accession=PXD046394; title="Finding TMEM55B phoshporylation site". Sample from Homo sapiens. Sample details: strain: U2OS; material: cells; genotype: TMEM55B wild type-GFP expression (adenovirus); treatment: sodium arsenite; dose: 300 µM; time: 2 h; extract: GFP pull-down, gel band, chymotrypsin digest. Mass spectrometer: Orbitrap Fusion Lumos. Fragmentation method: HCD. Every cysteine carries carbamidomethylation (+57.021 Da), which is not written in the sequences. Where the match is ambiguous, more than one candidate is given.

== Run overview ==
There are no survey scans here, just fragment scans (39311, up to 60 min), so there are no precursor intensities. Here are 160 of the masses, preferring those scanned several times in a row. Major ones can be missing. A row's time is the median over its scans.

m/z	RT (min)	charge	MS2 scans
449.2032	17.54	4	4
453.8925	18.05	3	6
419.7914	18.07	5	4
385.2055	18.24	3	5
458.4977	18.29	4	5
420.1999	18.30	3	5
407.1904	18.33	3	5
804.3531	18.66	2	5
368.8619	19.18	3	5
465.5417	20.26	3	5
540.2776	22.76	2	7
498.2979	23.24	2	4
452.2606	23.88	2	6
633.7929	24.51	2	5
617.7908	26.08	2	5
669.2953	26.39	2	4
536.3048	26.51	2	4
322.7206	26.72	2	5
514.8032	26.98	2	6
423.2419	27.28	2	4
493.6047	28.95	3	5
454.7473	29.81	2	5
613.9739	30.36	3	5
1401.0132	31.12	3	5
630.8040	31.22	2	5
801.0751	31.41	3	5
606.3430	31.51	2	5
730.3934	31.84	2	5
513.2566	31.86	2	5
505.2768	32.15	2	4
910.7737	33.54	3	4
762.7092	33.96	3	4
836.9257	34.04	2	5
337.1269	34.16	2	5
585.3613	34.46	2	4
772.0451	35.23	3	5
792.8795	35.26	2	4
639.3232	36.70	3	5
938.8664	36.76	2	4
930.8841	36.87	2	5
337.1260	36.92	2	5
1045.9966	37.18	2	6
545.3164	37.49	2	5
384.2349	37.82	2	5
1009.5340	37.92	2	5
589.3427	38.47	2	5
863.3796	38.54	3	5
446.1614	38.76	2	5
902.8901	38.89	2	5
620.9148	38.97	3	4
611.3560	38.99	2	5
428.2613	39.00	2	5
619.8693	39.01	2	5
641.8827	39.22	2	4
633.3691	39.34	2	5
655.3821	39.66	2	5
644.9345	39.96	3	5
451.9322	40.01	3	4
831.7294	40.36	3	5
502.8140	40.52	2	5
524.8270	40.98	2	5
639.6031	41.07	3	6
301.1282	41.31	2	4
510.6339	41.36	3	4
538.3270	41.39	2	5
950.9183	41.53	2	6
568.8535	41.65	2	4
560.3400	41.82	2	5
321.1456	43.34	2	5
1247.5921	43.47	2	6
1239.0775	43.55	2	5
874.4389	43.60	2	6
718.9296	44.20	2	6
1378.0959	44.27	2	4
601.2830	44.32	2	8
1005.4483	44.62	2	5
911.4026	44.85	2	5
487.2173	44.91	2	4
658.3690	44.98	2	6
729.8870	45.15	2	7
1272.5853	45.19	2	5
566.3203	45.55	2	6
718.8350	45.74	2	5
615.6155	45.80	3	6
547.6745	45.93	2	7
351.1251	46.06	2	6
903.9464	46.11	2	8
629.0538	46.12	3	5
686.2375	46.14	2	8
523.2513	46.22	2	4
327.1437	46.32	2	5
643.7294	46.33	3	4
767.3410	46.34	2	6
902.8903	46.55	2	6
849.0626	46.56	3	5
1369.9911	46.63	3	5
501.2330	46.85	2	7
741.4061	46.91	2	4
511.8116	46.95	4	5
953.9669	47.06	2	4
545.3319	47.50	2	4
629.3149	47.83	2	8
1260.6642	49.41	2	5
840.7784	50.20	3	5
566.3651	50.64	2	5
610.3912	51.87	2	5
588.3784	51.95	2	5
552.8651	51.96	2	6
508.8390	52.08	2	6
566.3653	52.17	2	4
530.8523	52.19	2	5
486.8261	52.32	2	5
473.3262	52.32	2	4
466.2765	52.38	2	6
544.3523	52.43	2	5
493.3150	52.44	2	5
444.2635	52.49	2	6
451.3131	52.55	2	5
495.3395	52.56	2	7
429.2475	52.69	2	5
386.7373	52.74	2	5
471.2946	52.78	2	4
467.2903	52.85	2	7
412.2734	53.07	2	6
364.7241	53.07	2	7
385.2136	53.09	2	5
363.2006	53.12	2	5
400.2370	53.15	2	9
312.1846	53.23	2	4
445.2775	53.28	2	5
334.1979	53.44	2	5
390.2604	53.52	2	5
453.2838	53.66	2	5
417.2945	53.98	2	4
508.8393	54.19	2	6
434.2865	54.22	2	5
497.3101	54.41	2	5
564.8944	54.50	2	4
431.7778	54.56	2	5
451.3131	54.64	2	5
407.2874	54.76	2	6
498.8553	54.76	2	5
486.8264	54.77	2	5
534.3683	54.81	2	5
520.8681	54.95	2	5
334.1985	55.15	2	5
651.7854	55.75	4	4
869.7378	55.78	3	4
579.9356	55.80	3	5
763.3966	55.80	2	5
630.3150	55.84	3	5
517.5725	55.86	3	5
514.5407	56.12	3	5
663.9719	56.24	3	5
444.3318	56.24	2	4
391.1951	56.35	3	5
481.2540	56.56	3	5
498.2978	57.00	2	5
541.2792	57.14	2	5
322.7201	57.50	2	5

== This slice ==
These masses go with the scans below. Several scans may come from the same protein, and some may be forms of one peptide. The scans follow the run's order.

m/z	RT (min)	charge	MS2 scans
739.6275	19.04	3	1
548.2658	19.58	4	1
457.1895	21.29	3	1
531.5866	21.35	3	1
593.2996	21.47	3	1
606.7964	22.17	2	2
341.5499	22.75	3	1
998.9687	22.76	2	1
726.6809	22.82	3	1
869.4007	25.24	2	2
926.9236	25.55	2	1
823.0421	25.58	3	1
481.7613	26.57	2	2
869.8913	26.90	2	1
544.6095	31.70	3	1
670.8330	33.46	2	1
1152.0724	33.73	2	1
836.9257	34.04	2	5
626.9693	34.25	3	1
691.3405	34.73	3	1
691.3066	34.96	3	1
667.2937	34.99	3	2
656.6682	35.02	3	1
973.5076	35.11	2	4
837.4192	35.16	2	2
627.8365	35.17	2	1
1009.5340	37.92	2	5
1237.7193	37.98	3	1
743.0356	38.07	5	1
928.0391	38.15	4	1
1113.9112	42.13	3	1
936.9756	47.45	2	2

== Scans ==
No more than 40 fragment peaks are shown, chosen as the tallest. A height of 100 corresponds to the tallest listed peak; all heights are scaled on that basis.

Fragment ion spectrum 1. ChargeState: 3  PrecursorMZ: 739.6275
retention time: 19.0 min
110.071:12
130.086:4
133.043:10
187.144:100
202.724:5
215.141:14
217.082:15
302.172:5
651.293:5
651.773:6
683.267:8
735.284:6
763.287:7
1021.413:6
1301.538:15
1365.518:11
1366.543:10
Identified fragments:
- y6, 735.28
- y9, 1021.41
- y12, 1365.52
- y12++, 683.27
- y13++, 763.29
- b2, 215.14
- b3, 302.17
- y1-NH3, 130.09
- y12-CH4SO, 1301.54
- a2, 187.14
- int SE, 217.08
- Imm-H, 110.07
- Imm-C(cam), 133.04
Plausible peptides: {"TISESSSCPSCGQTCHM[Oxidation]SGK": 0.90}

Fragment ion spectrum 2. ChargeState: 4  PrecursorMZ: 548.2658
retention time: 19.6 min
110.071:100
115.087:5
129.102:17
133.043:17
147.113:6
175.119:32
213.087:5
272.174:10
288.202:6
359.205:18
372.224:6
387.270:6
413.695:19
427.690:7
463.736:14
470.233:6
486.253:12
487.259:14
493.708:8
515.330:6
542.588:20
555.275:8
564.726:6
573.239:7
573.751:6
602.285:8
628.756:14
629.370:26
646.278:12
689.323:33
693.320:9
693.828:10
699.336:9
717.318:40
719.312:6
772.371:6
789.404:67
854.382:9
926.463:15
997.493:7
Identified fragments:
- y1, 175.12
- y3, 359.21
- y4, 487.26
- y5, 602.29
- y6, 699.34
- y4-NH3, 470.23
- b13-H2O++, 693.83
- a2, 272.17
- Imm-H, 110.07
Plausible peptides: {"WLHSHSGRPSATSSPDQPSR": 0.90}

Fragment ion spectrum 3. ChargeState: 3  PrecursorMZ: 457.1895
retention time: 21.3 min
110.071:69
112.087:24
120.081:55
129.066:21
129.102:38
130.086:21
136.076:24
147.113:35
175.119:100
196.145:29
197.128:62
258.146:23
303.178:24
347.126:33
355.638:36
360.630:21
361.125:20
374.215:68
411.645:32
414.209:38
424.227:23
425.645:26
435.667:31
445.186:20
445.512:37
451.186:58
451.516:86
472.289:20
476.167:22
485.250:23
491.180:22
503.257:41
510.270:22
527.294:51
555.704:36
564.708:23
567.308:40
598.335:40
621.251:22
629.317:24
Identified fragments:
- y1, 175.12
- y2, 303.18
- y3, 374.22
- y4, 503.26
- y9++, 564.71
- y10++, 621.25
- y4-H2O, 485.25
- y8-H2O++, 491.18
- y9-H2O++, 555.70
- precursor-H2O+++, 451.19
- precursor-NH3+++, 451.52
- Imm-R-NH3, 112.09
Plausible peptides: {"QLEEAEEEAQR and a calcium ion in place of two protons (+37.947 Da), position not fixed by the fragments": 0.90}

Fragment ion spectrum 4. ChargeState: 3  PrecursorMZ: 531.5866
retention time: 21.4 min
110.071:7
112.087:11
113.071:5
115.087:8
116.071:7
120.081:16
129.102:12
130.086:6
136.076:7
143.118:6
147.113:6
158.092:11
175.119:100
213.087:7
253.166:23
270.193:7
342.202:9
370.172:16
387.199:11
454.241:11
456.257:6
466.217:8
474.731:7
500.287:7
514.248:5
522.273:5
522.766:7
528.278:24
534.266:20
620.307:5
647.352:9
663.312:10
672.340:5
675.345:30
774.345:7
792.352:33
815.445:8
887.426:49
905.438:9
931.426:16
Identified fragments:
- y1, 175.12
- b4, 454.24
- y1-NH3, 158.09
- y3-CH4SO, 387.20
- b5-NH3, 534.27
- b6-H2O, 620.31
- Imm-R-NH3, 112.09
- Imm-F, 120.08
Plausible peptides: {"RAPEPSAGTFQEM[Oxidation]R": 0.60}

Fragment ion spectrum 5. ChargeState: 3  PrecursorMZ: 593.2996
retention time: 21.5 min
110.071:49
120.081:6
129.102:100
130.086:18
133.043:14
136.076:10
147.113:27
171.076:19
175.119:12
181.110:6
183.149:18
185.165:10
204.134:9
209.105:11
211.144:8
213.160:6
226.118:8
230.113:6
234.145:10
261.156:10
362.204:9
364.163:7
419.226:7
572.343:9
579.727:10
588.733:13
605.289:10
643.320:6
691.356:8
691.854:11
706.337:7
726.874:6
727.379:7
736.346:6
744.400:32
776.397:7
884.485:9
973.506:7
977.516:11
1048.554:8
Identified fragments:
- y1, 147.11
- y2, 261.16
- y3, 362.20
- y5, 572.34
- y9, 884.49
- y1-H2O, 129.10
- y1-NH3, 130.09
- y14-H3PO4++, 726.87
- b2-NH3, 211.14
- y14-H3PO4++ isotope, 727.38
Plausible peptides: {"KVDVERS[Phospho]PGGTPLTNK": 0.75, "KVDVERSPGGT[Phospho]PLTNK": 0.05}

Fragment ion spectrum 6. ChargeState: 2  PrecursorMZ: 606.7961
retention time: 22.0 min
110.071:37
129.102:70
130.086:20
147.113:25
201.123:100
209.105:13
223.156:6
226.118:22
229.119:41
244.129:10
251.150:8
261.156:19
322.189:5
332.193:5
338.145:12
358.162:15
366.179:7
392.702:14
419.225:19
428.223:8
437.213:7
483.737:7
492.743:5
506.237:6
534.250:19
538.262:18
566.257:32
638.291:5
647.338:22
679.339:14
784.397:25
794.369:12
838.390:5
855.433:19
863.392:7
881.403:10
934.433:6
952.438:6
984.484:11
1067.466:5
Identified fragments:
- y1, 147.11
- y2, 261.16
- y3, 332.19
- y4, 419.23
- y5, 534.25
- y6, 647.34
- y7, 784.40
- y7++, 392.70
- y8, 855.43
- y8++, 428.22
- y9, 984.48
- y9++, 492.74
- b2, 229.12
- b3, 358.16
- b5, 566.26
- b6, 679.34
- b7, 794.37
- b8, 881.40
- b9, 952.44
- y1-H2O, 129.10
- y1-NH3, 130.09
- y2-NH3, 244.13
- y9-H2O++, 483.74
- b8-H2O, 863.39
- b9-H2O, 934.43
- a2, 201.12
- a5, 538.26
- int AH, 209.11
- int HI-CO, 223.16
- int HI, 251.15
- int AHI, 322.19
- int EAH, 338.15
- int HID, 366.18
- int AHID, 437.21
- Imm-H, 110.07
Plausible peptides: {"DLEAHIDSANK": 0.99}

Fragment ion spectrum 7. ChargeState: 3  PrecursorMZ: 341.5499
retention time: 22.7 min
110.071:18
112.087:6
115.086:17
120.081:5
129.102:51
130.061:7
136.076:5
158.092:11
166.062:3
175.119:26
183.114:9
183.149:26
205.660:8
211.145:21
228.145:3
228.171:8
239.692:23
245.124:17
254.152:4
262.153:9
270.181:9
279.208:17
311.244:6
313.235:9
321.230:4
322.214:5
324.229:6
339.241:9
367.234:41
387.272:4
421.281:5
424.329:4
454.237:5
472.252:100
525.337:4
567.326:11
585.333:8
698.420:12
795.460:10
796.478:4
Identified fragments:
- y1, 175.12
- y2, 262.15
- y4, 472.25
- y5, 585.33
- y6, 698.42
- b2, 228.17
- y1-NH3, 158.09
- y2-NH3, 245.12
- y4-H2O, 454.24
- y5-H2O, 567.33
- b2-NH3, 211.15
- b4-NH3, 421.28
- int PLL, 324.23
- int KPL, 339.24
- Imm-R-NH3, 112.09
Plausible peptides: {"VKPLLQ[Ammonia-loss]VSR": 0.70}

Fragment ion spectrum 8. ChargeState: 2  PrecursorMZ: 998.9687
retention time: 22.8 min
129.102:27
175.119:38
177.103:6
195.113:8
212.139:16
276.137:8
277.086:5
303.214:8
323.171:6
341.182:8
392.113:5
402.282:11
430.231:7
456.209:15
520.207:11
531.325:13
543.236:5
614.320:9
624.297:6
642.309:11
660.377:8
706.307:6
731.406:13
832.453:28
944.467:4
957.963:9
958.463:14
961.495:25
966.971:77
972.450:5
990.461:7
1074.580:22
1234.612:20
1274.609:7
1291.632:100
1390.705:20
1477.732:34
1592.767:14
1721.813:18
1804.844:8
Identified fragments:
- y1, 175.12
- y2, 303.21
- y3, 402.28
- y4, 531.33
- y6, 731.41
- y7, 832.45
- y8, 961.50
- y9, 1074.58
- y10, 1234.61
- y11, 1291.63
- y12, 1390.71
- y13, 1477.73
- y14, 1592.77
- y15, 1721.81
- b2, 276.14
- b4, 520.21
- b6, 706.31
- y8-NH3, 944.47
- y11-NH3, 1274.61
- y16-CH4SO, 1804.84
- b2-CH4SO, 212.14
- b3-CH4SO, 341.18
- b4-CH4SO, 456.21
- b6-CH4SO, 642.31
- b9-CH4SO, 972.45
- precursor-CH4SO++, 966.97
- precursor-NH3++, 990.46
- int M[Oxidation]E, 277.09
- int M[Oxidation]ED, 392.11
Plausible peptides: {"KM[Oxidation]EDSVGCLETAEEVKR": 0.99}

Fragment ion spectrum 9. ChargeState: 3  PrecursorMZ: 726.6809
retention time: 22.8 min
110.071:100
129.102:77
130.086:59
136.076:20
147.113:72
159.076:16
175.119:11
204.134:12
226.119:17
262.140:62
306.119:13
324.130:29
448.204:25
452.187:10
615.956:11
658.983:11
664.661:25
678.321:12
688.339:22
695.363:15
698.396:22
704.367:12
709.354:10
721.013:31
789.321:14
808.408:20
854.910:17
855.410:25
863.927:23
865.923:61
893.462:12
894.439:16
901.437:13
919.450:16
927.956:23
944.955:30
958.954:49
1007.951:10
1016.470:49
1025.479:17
Identified fragments:
- y1, 147.11
- y2, 262.14
- y4, 448.20
- y7, 789.32
- y15++, 863.93
- y16++, 927.96
- y17+++, 664.66
- y18+++, 688.34
- b3, 324.13
- b4, 452.19
- b12++, 695.36
- b14++, 808.41
- b15++, 865.92
- b16++, 894.44
- b17++, 958.95
- b18++, 1016.47
- y1-H2O, 129.10
- y1-NH3, 130.09
- y15-NH3++, 855.41
- y16-NH3++, 919.45
- b3-H2O, 306.12
- b18-NH3++, 1007.95
- a2, 159.08
- precursor-NH3+++, 721.01
- Imm-H, 110.07
Plausible peptides: {"DAHQGRPTWALRPEDGEDK": 0.90}

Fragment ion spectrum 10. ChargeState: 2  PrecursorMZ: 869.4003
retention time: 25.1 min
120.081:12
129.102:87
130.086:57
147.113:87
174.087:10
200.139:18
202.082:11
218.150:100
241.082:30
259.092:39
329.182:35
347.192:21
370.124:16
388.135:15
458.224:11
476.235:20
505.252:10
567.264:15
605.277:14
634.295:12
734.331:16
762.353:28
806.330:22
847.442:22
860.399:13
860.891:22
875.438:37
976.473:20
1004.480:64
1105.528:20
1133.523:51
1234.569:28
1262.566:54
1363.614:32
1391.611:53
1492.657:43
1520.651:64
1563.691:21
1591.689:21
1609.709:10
Identified fragments:
- y1, 147.11
- y2, 218.15
- y3, 347.19
- y4, 476.24
- y5, 605.28
- b2, 202.08
- b4, 505.25
- b5, 634.30
- b6, 762.35
- b7, 875.44
- b8, 1004.48
- b9, 1133.52
- b9++, 567.26
- b10, 1262.57
- b11, 1391.61
- b12, 1520.65
- b13, 1591.69
- y1-H2O, 129.10
- y1-NH3, 130.09
- y2-H2O, 200.14
- y3-H2O, 329.18
- y4-H2O, 458.22
- a2, 174.09
- a7, 847.44
- a9, 1105.53
- a10, 1234.57
- a11, 1363.61
- a12, 1492.66
- a13, 1563.69
- precursor-H2O++, 860.40
- precursor-NH3++, 860.89
- int EE-H2O, 241.08
- int EE, 259.09
- int EEE-H2O, 370.12
- int EEE, 388.14
- Imm-F, 120.08
Plausible peptides: {"NSFREQLEEEEEAK": 0.99}

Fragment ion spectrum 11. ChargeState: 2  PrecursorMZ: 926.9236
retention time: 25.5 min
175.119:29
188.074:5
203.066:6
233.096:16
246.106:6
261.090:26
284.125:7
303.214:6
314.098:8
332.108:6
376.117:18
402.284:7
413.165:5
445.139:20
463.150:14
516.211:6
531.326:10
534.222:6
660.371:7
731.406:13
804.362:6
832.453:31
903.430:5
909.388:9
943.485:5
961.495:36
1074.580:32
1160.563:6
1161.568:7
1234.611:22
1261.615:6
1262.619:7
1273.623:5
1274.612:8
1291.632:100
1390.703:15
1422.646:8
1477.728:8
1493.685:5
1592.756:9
Against scan 8, the neutral mass is about 144.09 Da lighter. Recurring here: that scan's y7, y8, y9, y10, y11, y12, y13 and y14. Shifted by that mass: scan 8's b4 to 376.12 (b3 here).
Identified fragments:
- y1, 175.12
- y2, 303.21
- y3, 402.28
- y4, 531.33
- y5, 660.37
- y6, 731.41
- y7, 832.45
- y8, 961.50
- y9, 1074.58
- y10, 1234.61
- y11, 1291.63
- y12, 1390.70
- y13, 1477.73
- y14, 1592.76
- b2, 261.09
- b3, 376.12
- b4, 463.15
- y8-H2O, 943.49
- y11-H2O, 1273.62
- y11-NH3, 1274.61
- b4-H2O, 445.14
- a2, 233.10
- int DS, 203.07
- int EDS-H2O, 314.10
- int EDS, 332.11
Plausible peptides: {"MEDSVGCLETAEEVKR": 0.99}

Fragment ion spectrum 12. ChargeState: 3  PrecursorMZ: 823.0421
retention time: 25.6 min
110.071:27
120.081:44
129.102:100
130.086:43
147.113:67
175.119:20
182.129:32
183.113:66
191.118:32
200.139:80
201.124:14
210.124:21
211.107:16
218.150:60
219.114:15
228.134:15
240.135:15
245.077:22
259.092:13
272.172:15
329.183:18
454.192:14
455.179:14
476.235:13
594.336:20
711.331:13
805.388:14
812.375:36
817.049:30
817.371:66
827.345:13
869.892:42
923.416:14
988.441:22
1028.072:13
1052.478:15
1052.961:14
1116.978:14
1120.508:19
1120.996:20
Relative to scan 10, this peptide measures about 729.32 Da heavier. Shared peaks include that scan's y1, y2 and y4.
Identified fragments:
- y1, 147.11
- y2, 218.15
- y4, 476.24
- y13++, 812.38
- y14++, 869.89
- b2, 228.13
- y1-H2O, 129.10
- y1-NH3, 130.09
- y2-NH3, 201.12
- b2-H2O, 210.12
- b2-NH3, 211.11
- b4-H2O, 454.19
- b4-NH3, 455.18
- b6-H2O, 711.33
- b7-NH3, 827.35
- b15-NH3++, 923.42
- b18-NH3++, 1116.98
- a2, 200.14
- a3, 329.18
- precursor-NH3+++, 817.37
- int ED, 245.08
- int EE, 259.09
- Imm-F, 120.08
Plausible peptides: {"QVEDEKN[Deamidated]SFREQLEEEEEAK": 0.90}

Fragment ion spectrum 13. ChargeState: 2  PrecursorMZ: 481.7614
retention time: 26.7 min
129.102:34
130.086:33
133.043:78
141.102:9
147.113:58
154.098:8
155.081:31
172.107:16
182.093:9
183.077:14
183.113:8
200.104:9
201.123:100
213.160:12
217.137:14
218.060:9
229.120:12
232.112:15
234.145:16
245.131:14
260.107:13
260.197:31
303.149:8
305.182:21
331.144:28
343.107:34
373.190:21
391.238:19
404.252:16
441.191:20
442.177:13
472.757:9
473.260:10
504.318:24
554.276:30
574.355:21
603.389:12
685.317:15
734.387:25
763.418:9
Identified fragments:
- y1, 147.11
- y2, 260.20
- y3, 391.24
- y4, 504.32
- y5, 603.39
- y6, 763.42
- b2, 200.10
- y1-H2O, 129.10
- y1-NH3, 130.09
- b2-H2O, 182.09
- b2-NH3, 183.08
- b3-NH3, 343.11
- b4-H2O, 441.19
- b4-NH3, 442.18
- b5-H2O, 554.28
- b6-H2O, 685.32
- a2, 172.11
- precursor-H2O++, 472.76
- int VL, 213.16
- int LM-CO, 217.14
- int CV-CO, 232.11
- int LM, 245.13
- int CV, 260.11
- int ACV, 331.14
- int CVL, 373.19
- Imm-C(cam), 133.04
- precursor-H2O++ isotope, 473.26
Plausible peptides: {"QACVLMIK": 0.99}

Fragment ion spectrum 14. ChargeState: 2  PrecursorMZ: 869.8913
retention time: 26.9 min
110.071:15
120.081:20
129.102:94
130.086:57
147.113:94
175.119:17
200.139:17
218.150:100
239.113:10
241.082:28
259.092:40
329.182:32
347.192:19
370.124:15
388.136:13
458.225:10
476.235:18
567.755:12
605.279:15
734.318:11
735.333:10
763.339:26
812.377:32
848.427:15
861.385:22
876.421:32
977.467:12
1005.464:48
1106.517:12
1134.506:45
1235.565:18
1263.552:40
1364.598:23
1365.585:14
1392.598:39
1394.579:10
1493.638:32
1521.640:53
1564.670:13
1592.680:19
Compared with scan 10, this peptide measures about 0.98 Da heavier. The peaks in common include scan 10's y1, y2, y3, y4 and y5. Shifted by that mass, divided by the ion's charge: that scan's b6 to 763.34, b7 to 876.42, b8 to 1005.46, b9 to 1134.51, b9++ to 567.76.
Identified fragments:
- y1, 147.11
- y2, 218.15
- y3, 347.19
- y4, 476.24
- y5, 605.28
- y6, 734.32
- y13++, 812.38
- b6, 763.34
- b7, 876.42
- b8, 1005.46
- b9, 1134.51
- b9++, 567.76
- b10, 1263.55
- b11, 1392.60
- b12, 1521.64
- b13, 1592.68
- y1-H2O, 129.10
- y1-NH3, 130.09
- y2-H2O, 200.14
- y3-H2O, 329.18
- y4-H2O, 458.23
- a7, 848.43
- a8, 977.47
- a9, 1106.52
- a11, 1364.60
- a12, 1493.64
- a13, 1564.67
- precursor-NH3++, 861.39
- int EE-H2O, 241.08
- int EE, 259.09
- int EEE-H2O, 370.12
- int EEE, 388.14
- Imm-F, 120.08
Plausible peptides: {"N[Deamidated]SFREQLEEEEEAK": 0.99}

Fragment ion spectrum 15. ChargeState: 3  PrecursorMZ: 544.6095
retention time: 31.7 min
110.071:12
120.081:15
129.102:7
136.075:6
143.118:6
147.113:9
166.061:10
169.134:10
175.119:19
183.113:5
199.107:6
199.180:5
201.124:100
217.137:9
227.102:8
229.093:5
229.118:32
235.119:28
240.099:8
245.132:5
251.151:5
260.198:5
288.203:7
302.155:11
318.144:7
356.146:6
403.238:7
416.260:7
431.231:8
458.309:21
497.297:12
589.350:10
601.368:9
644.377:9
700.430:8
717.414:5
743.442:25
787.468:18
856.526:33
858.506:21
Identified fragments:
- y1, 175.12
- y2, 288.20
- y4, 458.31
- y5, 589.35
- y6, 717.41
- b3, 318.14
- b4, 431.23
- a4, 403.24
Plausible peptides: {"IM[Oxidation]GIPEEEQMGLLR": 0.85}

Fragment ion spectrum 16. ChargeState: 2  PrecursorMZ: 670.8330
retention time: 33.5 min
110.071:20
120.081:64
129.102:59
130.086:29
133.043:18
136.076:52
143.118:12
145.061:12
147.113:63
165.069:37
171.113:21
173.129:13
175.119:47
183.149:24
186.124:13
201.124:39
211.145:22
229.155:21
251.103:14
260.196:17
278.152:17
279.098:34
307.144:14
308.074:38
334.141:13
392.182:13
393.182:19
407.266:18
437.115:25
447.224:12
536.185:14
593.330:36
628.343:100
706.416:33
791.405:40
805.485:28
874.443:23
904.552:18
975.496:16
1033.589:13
Identified fragments:
- y1, 147.11
- y2, 260.20
- y3, 407.27
- y5, 593.33
- y6, 706.42
- y7, 805.49
- y8, 904.55
- y9, 1033.59
- b2, 308.07
- b3, 437.12
- b4, 536.19
- y1-H2O, 129.10
- y1-NH3, 130.09
- int GEF, 334.14
- int LGEF, 447.22
- Imm-F, 120.08
- Imm-C(cam), 133.04
Plausible peptides: {"M[Oxidation]CEVVLGEFLK": 0.99}

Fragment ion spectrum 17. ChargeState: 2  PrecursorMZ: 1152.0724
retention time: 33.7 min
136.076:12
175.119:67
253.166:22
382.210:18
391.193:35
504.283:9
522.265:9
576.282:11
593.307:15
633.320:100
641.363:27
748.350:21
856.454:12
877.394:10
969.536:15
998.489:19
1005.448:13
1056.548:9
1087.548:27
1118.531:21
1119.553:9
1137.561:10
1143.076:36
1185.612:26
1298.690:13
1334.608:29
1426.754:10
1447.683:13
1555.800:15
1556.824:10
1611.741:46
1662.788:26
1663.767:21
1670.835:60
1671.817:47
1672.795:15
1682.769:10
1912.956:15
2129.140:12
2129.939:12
Identified fragments:
- y1, 175.12
- y3, 391.19
- y5, 633.32
- y6, 748.35
- y7, 877.39
- y8, 1005.45
- y9, 1118.53
- y11, 1334.61
- y12, 1447.68
- y14, 1662.79
- b5, 641.36
- b7, 856.45
- b8, 969.54
- b10, 1185.61
- b10++, 593.31
- b11, 1298.69
- b12, 1426.75
- b13, 1555.80
- b14, 1670.84
- b16, 1912.96
- b2-NH3, 253.17
- b3-NH3, 382.21
- precursor-H2O++, 1143.08
Plausible peptides: {"IRELESQISELQEDLESER": 0.99}

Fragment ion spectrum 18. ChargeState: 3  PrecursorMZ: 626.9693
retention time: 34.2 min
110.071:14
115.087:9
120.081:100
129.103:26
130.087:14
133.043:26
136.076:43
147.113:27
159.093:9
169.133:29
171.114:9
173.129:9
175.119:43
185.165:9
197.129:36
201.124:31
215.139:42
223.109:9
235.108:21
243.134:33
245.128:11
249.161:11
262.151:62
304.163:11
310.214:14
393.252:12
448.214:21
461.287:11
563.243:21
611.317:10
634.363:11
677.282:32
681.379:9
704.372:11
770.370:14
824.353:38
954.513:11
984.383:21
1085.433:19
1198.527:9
Identified fragments:
- y1, 175.12
- y2, 262.15
- y4, 448.21
- y5, 563.24
- y6, 677.28
- y7, 824.35
- y8, 984.38
- y9, 1085.43
- y10, 1198.53
- b2, 243.13
- b6, 681.38
- y2-NH3, 245.13
- a2, 215.14
- int PV-CO, 169.13
- int PV, 197.13
- int PVL, 310.21
- Imm-F, 120.08
- Imm-C(cam), 133.04
Plausible peptides: {"ELIEPVLTCFNDADSR": 0.99}

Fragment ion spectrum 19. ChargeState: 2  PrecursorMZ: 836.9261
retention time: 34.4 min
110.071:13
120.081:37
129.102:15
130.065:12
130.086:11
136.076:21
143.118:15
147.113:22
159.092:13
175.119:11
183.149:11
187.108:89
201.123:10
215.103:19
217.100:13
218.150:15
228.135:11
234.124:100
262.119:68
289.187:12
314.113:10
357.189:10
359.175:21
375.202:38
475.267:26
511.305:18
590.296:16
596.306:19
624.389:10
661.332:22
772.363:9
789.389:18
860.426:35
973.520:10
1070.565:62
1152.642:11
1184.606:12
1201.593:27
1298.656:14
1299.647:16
Identified fragments:
- y1, 147.11
- y2, 218.15
- y3, 289.19
- y4, 475.27
- y5, 590.30
- y6, 661.33
- y7, 789.39
- y8, 860.43
- y9, 973.52
- y10, 1070.57
- y11, 1184.61
- y12, 1298.66
- b2, 262.12
- b3, 375.20
- y1-H2O, 129.10
- y1-NH3, 130.09
- y2-NH3, 201.12
- y7-NH3, 772.36
- b3-H2O, 357.19
- a2, 234.12
- int IN, 228.14
- int PLAQAD, 596.31
- Imm-F, 120.08
- Imm-W, 159.09
Plausible peptides: {"NFINNPLAQADWAAK": 0.99}

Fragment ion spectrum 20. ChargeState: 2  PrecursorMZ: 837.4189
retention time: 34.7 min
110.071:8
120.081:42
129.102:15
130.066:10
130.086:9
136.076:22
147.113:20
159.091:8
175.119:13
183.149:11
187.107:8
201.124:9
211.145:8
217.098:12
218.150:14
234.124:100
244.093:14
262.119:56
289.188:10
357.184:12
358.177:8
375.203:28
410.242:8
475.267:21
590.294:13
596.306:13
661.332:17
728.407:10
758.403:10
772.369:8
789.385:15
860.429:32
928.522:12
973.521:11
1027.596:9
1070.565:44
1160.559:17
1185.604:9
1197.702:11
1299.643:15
Against scan 19, this peptide measures about 0.99 Da heavier. Recurring here: that scan's y3, y4, y5, y6, y7, y8, y9 and y10. Moved by the same mass: that scan's y12 to 1299.64.
Identified fragments:
- y1, 147.11
- y2, 218.15
- y3, 289.19
- y4, 475.27
- y5, 590.29
- y6, 661.33
- y7, 789.39
- y8, 860.43
- y9, 973.52
- y10, 1070.57
- y12, 1299.64
- b2, 262.12
- b3, 375.20
- y1-H2O, 129.10
- y1-NH3, 130.09
- y2-NH3, 201.12
- y7-NH3, 772.37
- b3-NH3, 358.18
- a2, 234.12
- int PL-CO, 183.15
- int PL, 211.15
- int PLAQ, 410.24
- int PLAQAD, 596.31
- Imm-F, 120.08
- Imm-W, 159.09
Plausible peptides: {"NFINN[Deamidated]PLAQADWAAK": 0.90, "NFIN[Deamidated]NPLAQADWAAK": 0.10}

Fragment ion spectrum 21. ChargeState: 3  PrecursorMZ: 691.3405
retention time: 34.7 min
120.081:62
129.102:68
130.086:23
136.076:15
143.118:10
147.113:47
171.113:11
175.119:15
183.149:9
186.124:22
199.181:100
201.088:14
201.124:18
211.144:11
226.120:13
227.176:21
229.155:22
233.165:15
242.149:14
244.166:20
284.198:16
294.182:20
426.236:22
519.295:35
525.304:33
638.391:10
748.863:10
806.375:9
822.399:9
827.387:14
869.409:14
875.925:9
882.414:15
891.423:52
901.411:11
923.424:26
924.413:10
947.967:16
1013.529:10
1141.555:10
Identified fragments:
- y1, 147.11
- y2, 294.18
- y5, 519.30
- y18++, 923.42
- b2, 227.18
- b3, 284.20
- y1-H2O, 129.10
- y1-NH3, 130.09
- y18-CH4SO++, 891.42
- a2, 199.18
- int PGA, 226.12
- Imm-F, 120.08
Plausible peptides: {"IIGLDQVAGM[Oxidation]SETALPGAFK with a calcium ion in place of two protons (+37.947 Da) (unlocalised)": 0.40}

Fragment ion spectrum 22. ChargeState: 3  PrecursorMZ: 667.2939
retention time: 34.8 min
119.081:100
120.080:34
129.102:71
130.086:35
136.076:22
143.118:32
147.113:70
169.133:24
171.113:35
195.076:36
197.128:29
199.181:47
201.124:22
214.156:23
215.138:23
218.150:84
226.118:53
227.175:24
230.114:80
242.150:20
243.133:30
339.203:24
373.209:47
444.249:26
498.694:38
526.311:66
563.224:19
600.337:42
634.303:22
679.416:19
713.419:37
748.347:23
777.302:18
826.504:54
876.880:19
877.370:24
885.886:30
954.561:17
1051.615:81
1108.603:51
Identified fragments:
- y1, 147.11
- y2, 218.15
- y6, 634.30
- y15++, 885.89
- b2, 230.11
- y1-H2O, 129.10
- y1-NH3, 130.09
- y2-NH3, 201.12
- y15-H2O++, 876.88
- y15-NH3++, 877.37
Plausible peptides: {"TQLEELEDELQATEDAK plus a calcium ion in place of two protons (+37.947 Da), site not determined": 0.40}

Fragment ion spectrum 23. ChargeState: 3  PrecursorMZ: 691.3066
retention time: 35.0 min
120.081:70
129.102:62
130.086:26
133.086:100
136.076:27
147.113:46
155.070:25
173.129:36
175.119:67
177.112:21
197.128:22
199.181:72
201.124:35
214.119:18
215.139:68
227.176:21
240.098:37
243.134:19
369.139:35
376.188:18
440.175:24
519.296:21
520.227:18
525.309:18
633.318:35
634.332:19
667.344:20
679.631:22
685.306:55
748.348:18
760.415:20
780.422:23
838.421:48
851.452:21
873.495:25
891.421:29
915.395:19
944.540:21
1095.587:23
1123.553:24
Identified fragments:
- y1, 175.12
- y5, 633.32
- y6, 748.35
- y15++, 915.40
- b2, 243.13
- a2, 215.14
- precursor-H2O+++, 685.31
Plausible peptides: {"ELESQISELQEDLESER and a potassium ion in place of a proton (+37.956 Da), position not fixed by the fragments": 0.40}

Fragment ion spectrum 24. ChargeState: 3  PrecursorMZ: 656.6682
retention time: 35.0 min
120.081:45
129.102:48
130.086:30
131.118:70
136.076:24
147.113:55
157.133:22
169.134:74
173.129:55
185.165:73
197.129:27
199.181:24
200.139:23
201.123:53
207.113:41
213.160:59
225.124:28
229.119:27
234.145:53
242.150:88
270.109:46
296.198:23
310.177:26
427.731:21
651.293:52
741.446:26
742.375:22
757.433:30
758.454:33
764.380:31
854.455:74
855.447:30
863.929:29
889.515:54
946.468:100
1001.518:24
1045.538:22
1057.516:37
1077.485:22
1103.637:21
Identified fragments: nothing assigned
Plausible peptides: no reliable match

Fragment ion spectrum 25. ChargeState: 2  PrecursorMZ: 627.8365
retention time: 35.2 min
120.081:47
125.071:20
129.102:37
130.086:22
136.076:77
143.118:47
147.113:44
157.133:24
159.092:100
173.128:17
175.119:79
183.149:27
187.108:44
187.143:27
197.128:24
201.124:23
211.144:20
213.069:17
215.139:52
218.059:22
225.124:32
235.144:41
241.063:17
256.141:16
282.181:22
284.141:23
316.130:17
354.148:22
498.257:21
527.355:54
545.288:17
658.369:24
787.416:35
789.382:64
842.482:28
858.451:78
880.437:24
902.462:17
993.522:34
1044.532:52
Identified fragments:
- y1, 175.12
- y4, 545.29
- y5, 658.37
- y6, 787.42
- y7, 858.45
- y8, 1044.53
- b2, 211.14
- a2, 183.15
- Imm-W, 159.09
Plausible peptides: {"LPWAELICPR": 0.99}

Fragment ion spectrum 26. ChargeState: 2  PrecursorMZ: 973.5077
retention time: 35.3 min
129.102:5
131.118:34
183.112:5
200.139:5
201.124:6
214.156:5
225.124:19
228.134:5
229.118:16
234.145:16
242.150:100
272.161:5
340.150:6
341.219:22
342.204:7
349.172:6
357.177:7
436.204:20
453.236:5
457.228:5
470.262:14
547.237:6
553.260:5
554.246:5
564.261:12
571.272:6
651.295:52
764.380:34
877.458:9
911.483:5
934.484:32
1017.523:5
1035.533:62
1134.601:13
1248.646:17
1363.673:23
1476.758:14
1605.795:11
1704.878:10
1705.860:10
Identified fragments:
- y2, 234.15
- y3, 349.17
- y4, 436.20
- y5, 564.26
- y6, 651.30
- y7, 764.38
- y8, 877.46
- y9, 934.48
- y10, 1035.53
- y11, 1134.60
- y12, 1248.65
- y13, 1363.67
- y14, 1476.76
- y15, 1605.80
- y16, 1704.88
- b2, 242.15
- b3, 341.22
- b4, 470.26
- b8, 911.48
- y1-H2O, 129.10
- y5-NH3, 547.24
- y10-H2O, 1017.52
- b2-NH3, 225.12
- b4-NH3, 453.24
- a2, 214.16
- int VT-H2O, 183.11
- int QV-CO, 200.14
- int VT, 201.12
- int QV, 228.13
- int VE, 229.12
- int TGL, 272.16
- int VEL, 342.20
- int QVE, 357.18
- int VELD, 457.23
Plausible peptides: {"LQVELDNVTGLLSQSDSK": 0.99}

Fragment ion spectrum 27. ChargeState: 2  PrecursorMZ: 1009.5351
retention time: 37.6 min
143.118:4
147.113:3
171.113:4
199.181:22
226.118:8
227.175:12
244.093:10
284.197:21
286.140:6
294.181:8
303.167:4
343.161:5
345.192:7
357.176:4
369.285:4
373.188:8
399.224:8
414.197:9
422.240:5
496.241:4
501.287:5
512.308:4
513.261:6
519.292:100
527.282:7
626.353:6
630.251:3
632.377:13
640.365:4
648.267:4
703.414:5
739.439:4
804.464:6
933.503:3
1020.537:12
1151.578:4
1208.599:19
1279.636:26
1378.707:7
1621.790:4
Identified fragments:
- y1, 147.11
- y2, 294.18
- y4, 422.24
- y5, 519.29
- y6, 632.38
- y7, 703.41
- y8, 804.46
- y9, 933.50
- y10, 1020.54
- y11, 1151.58
- y12, 1208.60
- y13, 1279.64
- y14, 1378.71
- y16, 1621.79
- b2, 227.18
- b3, 284.20
- b5, 512.31
- b6, 640.37
- b7, 739.44
- a2, 199.18
- int IG-CO, 143.12
- int IG, 171.11
- int PGA, 226.12
- int DQ, 244.09
- int GLD, 286.14
- int DQV, 343.16
- int LDQ, 357.18
- int PGAF, 373.19
- int IGLD, 399.22
- int GLDQ, 414.20
Plausible peptides: {"IIGLDQVAGMSETALPGAFK": 0.99}

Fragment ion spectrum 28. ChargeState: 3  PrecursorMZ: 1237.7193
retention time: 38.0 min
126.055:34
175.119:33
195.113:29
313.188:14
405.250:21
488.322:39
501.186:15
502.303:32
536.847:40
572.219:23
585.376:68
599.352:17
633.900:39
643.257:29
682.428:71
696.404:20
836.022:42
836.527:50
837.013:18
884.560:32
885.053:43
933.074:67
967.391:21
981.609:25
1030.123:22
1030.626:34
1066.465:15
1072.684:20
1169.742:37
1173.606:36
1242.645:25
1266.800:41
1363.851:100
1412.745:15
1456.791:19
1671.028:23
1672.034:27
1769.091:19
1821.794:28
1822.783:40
Identified fragments:
- y1, 175.12
- y9++, 488.32
- y10, 1072.68
- y10++, 536.85
- y11, 1169.74
- y11++, 585.38
- y12, 1266.80
- y12++, 633.90
- y13, 1363.85
- y13++, 682.43
- y16, 1671.03
- y16++, 836.02
- y17++, 884.56
- y18++, 933.07
- y19++, 981.61
- y20++, 1030.12
- b14, 1456.79
- int PP, 195.11
- int PPPL, 405.25
- int PPPPL, 502.30
- int PPPPPL, 599.35
- y16++ isotope, 836.53
- y17++ isotope, 885.05
- y20++ isotope, 1030.63
- y16 isotope, 1672.03
Plausible peptides: {"AVLPPTLPQPASHFPPPPPPPPLPPPPPPLAPVLLR via the M+2 peak": 0.90}

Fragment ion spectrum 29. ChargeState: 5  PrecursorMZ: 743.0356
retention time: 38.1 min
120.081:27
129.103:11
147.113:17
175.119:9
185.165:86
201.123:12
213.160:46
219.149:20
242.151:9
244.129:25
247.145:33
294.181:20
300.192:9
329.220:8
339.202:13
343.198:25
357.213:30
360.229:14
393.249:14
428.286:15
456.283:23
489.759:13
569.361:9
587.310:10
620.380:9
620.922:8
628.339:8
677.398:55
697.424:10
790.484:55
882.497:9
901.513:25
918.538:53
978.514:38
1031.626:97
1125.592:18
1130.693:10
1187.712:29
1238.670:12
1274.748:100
Identified fragments: nothing assigned
Plausible peptides: unidentified

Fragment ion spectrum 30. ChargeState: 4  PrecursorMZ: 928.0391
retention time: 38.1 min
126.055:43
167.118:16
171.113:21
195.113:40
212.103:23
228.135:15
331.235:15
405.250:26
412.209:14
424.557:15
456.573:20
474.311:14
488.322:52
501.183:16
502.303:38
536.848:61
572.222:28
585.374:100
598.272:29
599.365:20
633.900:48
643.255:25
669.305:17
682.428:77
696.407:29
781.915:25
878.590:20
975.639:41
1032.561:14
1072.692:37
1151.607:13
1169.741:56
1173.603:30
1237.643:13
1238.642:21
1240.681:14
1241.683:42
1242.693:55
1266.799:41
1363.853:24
Identified fragments:
- y8, 878.59
- y9, 975.64
- y9++, 488.32
- y10, 1072.69
- y10++, 536.85
- y11, 1169.74
- y11++, 585.37
- y12, 1266.80
- y12++, 633.90
- y13, 1363.85
- y13++, 682.43
- b2, 171.11
- int PP-CO, 167.12
- int PP, 195.11
- int PPPL, 405.25
- int PPPPL, 502.30
Plausible peptides: {"AVLPPTLPQPASHFPPPPPPPPLPPPPPPLAPVLLR": 0.60}

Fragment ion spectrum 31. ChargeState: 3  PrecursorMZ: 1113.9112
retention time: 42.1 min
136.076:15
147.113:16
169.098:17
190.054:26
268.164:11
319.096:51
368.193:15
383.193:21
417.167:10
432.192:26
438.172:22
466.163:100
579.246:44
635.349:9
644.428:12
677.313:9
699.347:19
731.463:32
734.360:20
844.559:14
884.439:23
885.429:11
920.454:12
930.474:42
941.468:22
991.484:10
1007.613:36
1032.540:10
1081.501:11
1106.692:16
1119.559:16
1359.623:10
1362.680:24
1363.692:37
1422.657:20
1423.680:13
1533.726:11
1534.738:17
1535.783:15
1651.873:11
Identified fragments:
- y1, 147.11
- y6, 644.43
- y7, 731.46
- y8, 844.56
- y9, 1007.61
- y10, 1106.69
- b5, 432.19
- b8, 699.35
- b10, 884.44
- b11, 941.47
- b16, 1422.66
- b5-CH4SO, 368.19
- b8-CH4SO, 635.35
- int PGL, 268.16
- int PAVD, 383.19
- Imm-Y, 136.08
Plausible peptides: {"LGGGM[Oxidation]PGLGQGPPTDAPAVDTAEQVYISSLALLK": 0.90}

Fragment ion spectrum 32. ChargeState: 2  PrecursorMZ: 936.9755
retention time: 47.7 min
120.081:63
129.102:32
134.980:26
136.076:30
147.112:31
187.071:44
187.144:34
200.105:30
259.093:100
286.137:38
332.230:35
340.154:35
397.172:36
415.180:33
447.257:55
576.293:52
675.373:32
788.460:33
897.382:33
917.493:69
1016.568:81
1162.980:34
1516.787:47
Identified fragments:
- y1, 147.11
- y3, 332.23
- y4, 447.26
- y5, 576.29
- y6, 675.37
- y7, 788.46
- y8, 917.49
- y9, 1016.57
- b2, 259.09
- b4, 415.18
- y1-H2O, 129.10
- b3-H2O, 340.15
- b4-H2O, 397.17
- int GE, 187.07
Plausible peptides: {"EEVGEEAIVELVEN[Deamidated]GKK": 0.99}

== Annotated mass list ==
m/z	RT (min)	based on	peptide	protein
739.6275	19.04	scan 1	TISESSSCPSCGQTCHM[Oxidation]SGK	PRR11
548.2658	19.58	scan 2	WLHSHSGRPSATSSPDQPSR	MTMR3
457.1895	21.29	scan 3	QLEEAEEEAQR plus a calcium ion in place of two protons (+37.947 Da), site not determined	MYH9
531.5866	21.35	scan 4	RAPEPSAGTFQEM[Oxidation]R (uncertain)	ARHGEF40, if the peptide is right
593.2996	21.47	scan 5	KVDVERS[Phospho]PGGTPLTNK (uncertain)	PRR11, if the peptide is right
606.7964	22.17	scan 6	DLEAHIDSANK	MYH9
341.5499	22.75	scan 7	VKPLLQ[Ammonia-loss]VSR (uncertain)	MYH9, if the peptide is right
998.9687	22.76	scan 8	KM[Oxidation]EDSVGCLETAEEVKR	MYH9
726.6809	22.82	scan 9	DAHQGRPTWALRPEDGEDK	MISP
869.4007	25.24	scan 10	NSFREQLEEEEEAK	MYH9
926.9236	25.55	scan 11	MEDSVGCLETAEEVKR	MYH9
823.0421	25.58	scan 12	QVEDEKN[Deamidated]SFREQLEEEEEAK	MYH9
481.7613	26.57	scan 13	QACVLMIK	MYH9
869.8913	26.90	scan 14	N[Deamidated]SFREQLEEEEEAK	MYH9
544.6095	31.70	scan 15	IM[Oxidation]GIPEEEQMGLLR	MYH9
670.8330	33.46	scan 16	M[Oxidation]CEVVLGEFLK	VAC14
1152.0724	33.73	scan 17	IRELESQISELQEDLESER	MYH9
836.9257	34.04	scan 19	NFINNPLAQADWAAK	MYH9
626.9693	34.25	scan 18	ELIEPVLTCFNDADSR	VAC14
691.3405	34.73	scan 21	IIGLDQVAGM[Oxidation]SETALPGAFK with a calcium ion in place of two protons (+37.947 Da); the site is not settled (only a guess)	MYH9, if the peptide is right
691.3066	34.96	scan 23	ELESQISELQEDLESER and a potassium ion in place of a proton (+37.956 Da), position not fixed by the fragments (only a guess)	MYH9, if the peptide is right
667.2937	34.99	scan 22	TQLEELEDELQATEDAK with a calcium ion in place of two protons (+37.947 Da) (unlocalised) (only a guess)	MYH9 (or a close relative), if the peptide is right
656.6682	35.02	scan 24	unknown	-
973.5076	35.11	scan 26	LQVELDNVTGLLSQSDSK	MYH9
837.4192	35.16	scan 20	NFINN[Deamidated]PLAQADWAAK (site uncertain)	MYH9
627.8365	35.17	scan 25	LPWAELICPR	ARHGEF40
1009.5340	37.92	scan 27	IIGLDQVAGMSETALPGAFK	MYH9
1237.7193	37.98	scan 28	AVLPPTLPQPASHFPPPPPPPPLPPPPPPLAPVLLR via the M+2 peak	PRR11
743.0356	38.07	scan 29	unknown	-
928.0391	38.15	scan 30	AVLPPTLPQPASHFPPPPPPPPLPPPPPPLAPVLLR (uncertain)	PRR11, if the peptide is right
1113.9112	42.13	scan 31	LGGGM[Oxidation]PGLGQGPPTDAPAVDTAEQVYISSLALLK	PSMD14
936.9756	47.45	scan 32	EEVGEEAIVELVEN[Deamidated]GKK	MYH9

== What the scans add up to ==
- Scans 1 and 28: 2 peptides of Proline-rich protein 11 (PRR11, Q96HE9). These scans cover residues 135-154 and 171-206 of its 360 residues. Scans 5 and 30 may belong here too.
- Scans 3, 6, 8, 10, 11, 12, 13, 14, 15, 17, 19, 20, 26, 27 and 32: 13 peptides of Myosin-9 (MYH9, P35579). These scans cover residues 15-29, 48-64, 328-341, 618-637, 738-745, 1106-1124, 1278-1295, 1333-1352, 1372-1388, 1621-1631 and 1878-1888 of its 1960 residues. Scans 7, 21, 22 and 23 may belong here too.
- Scans 16 and 18: 2 peptides of Protein VAC14 homolog (VAC14, Q08AM6). These scans cover residues 93-108 and 235-245 of its 782 residues.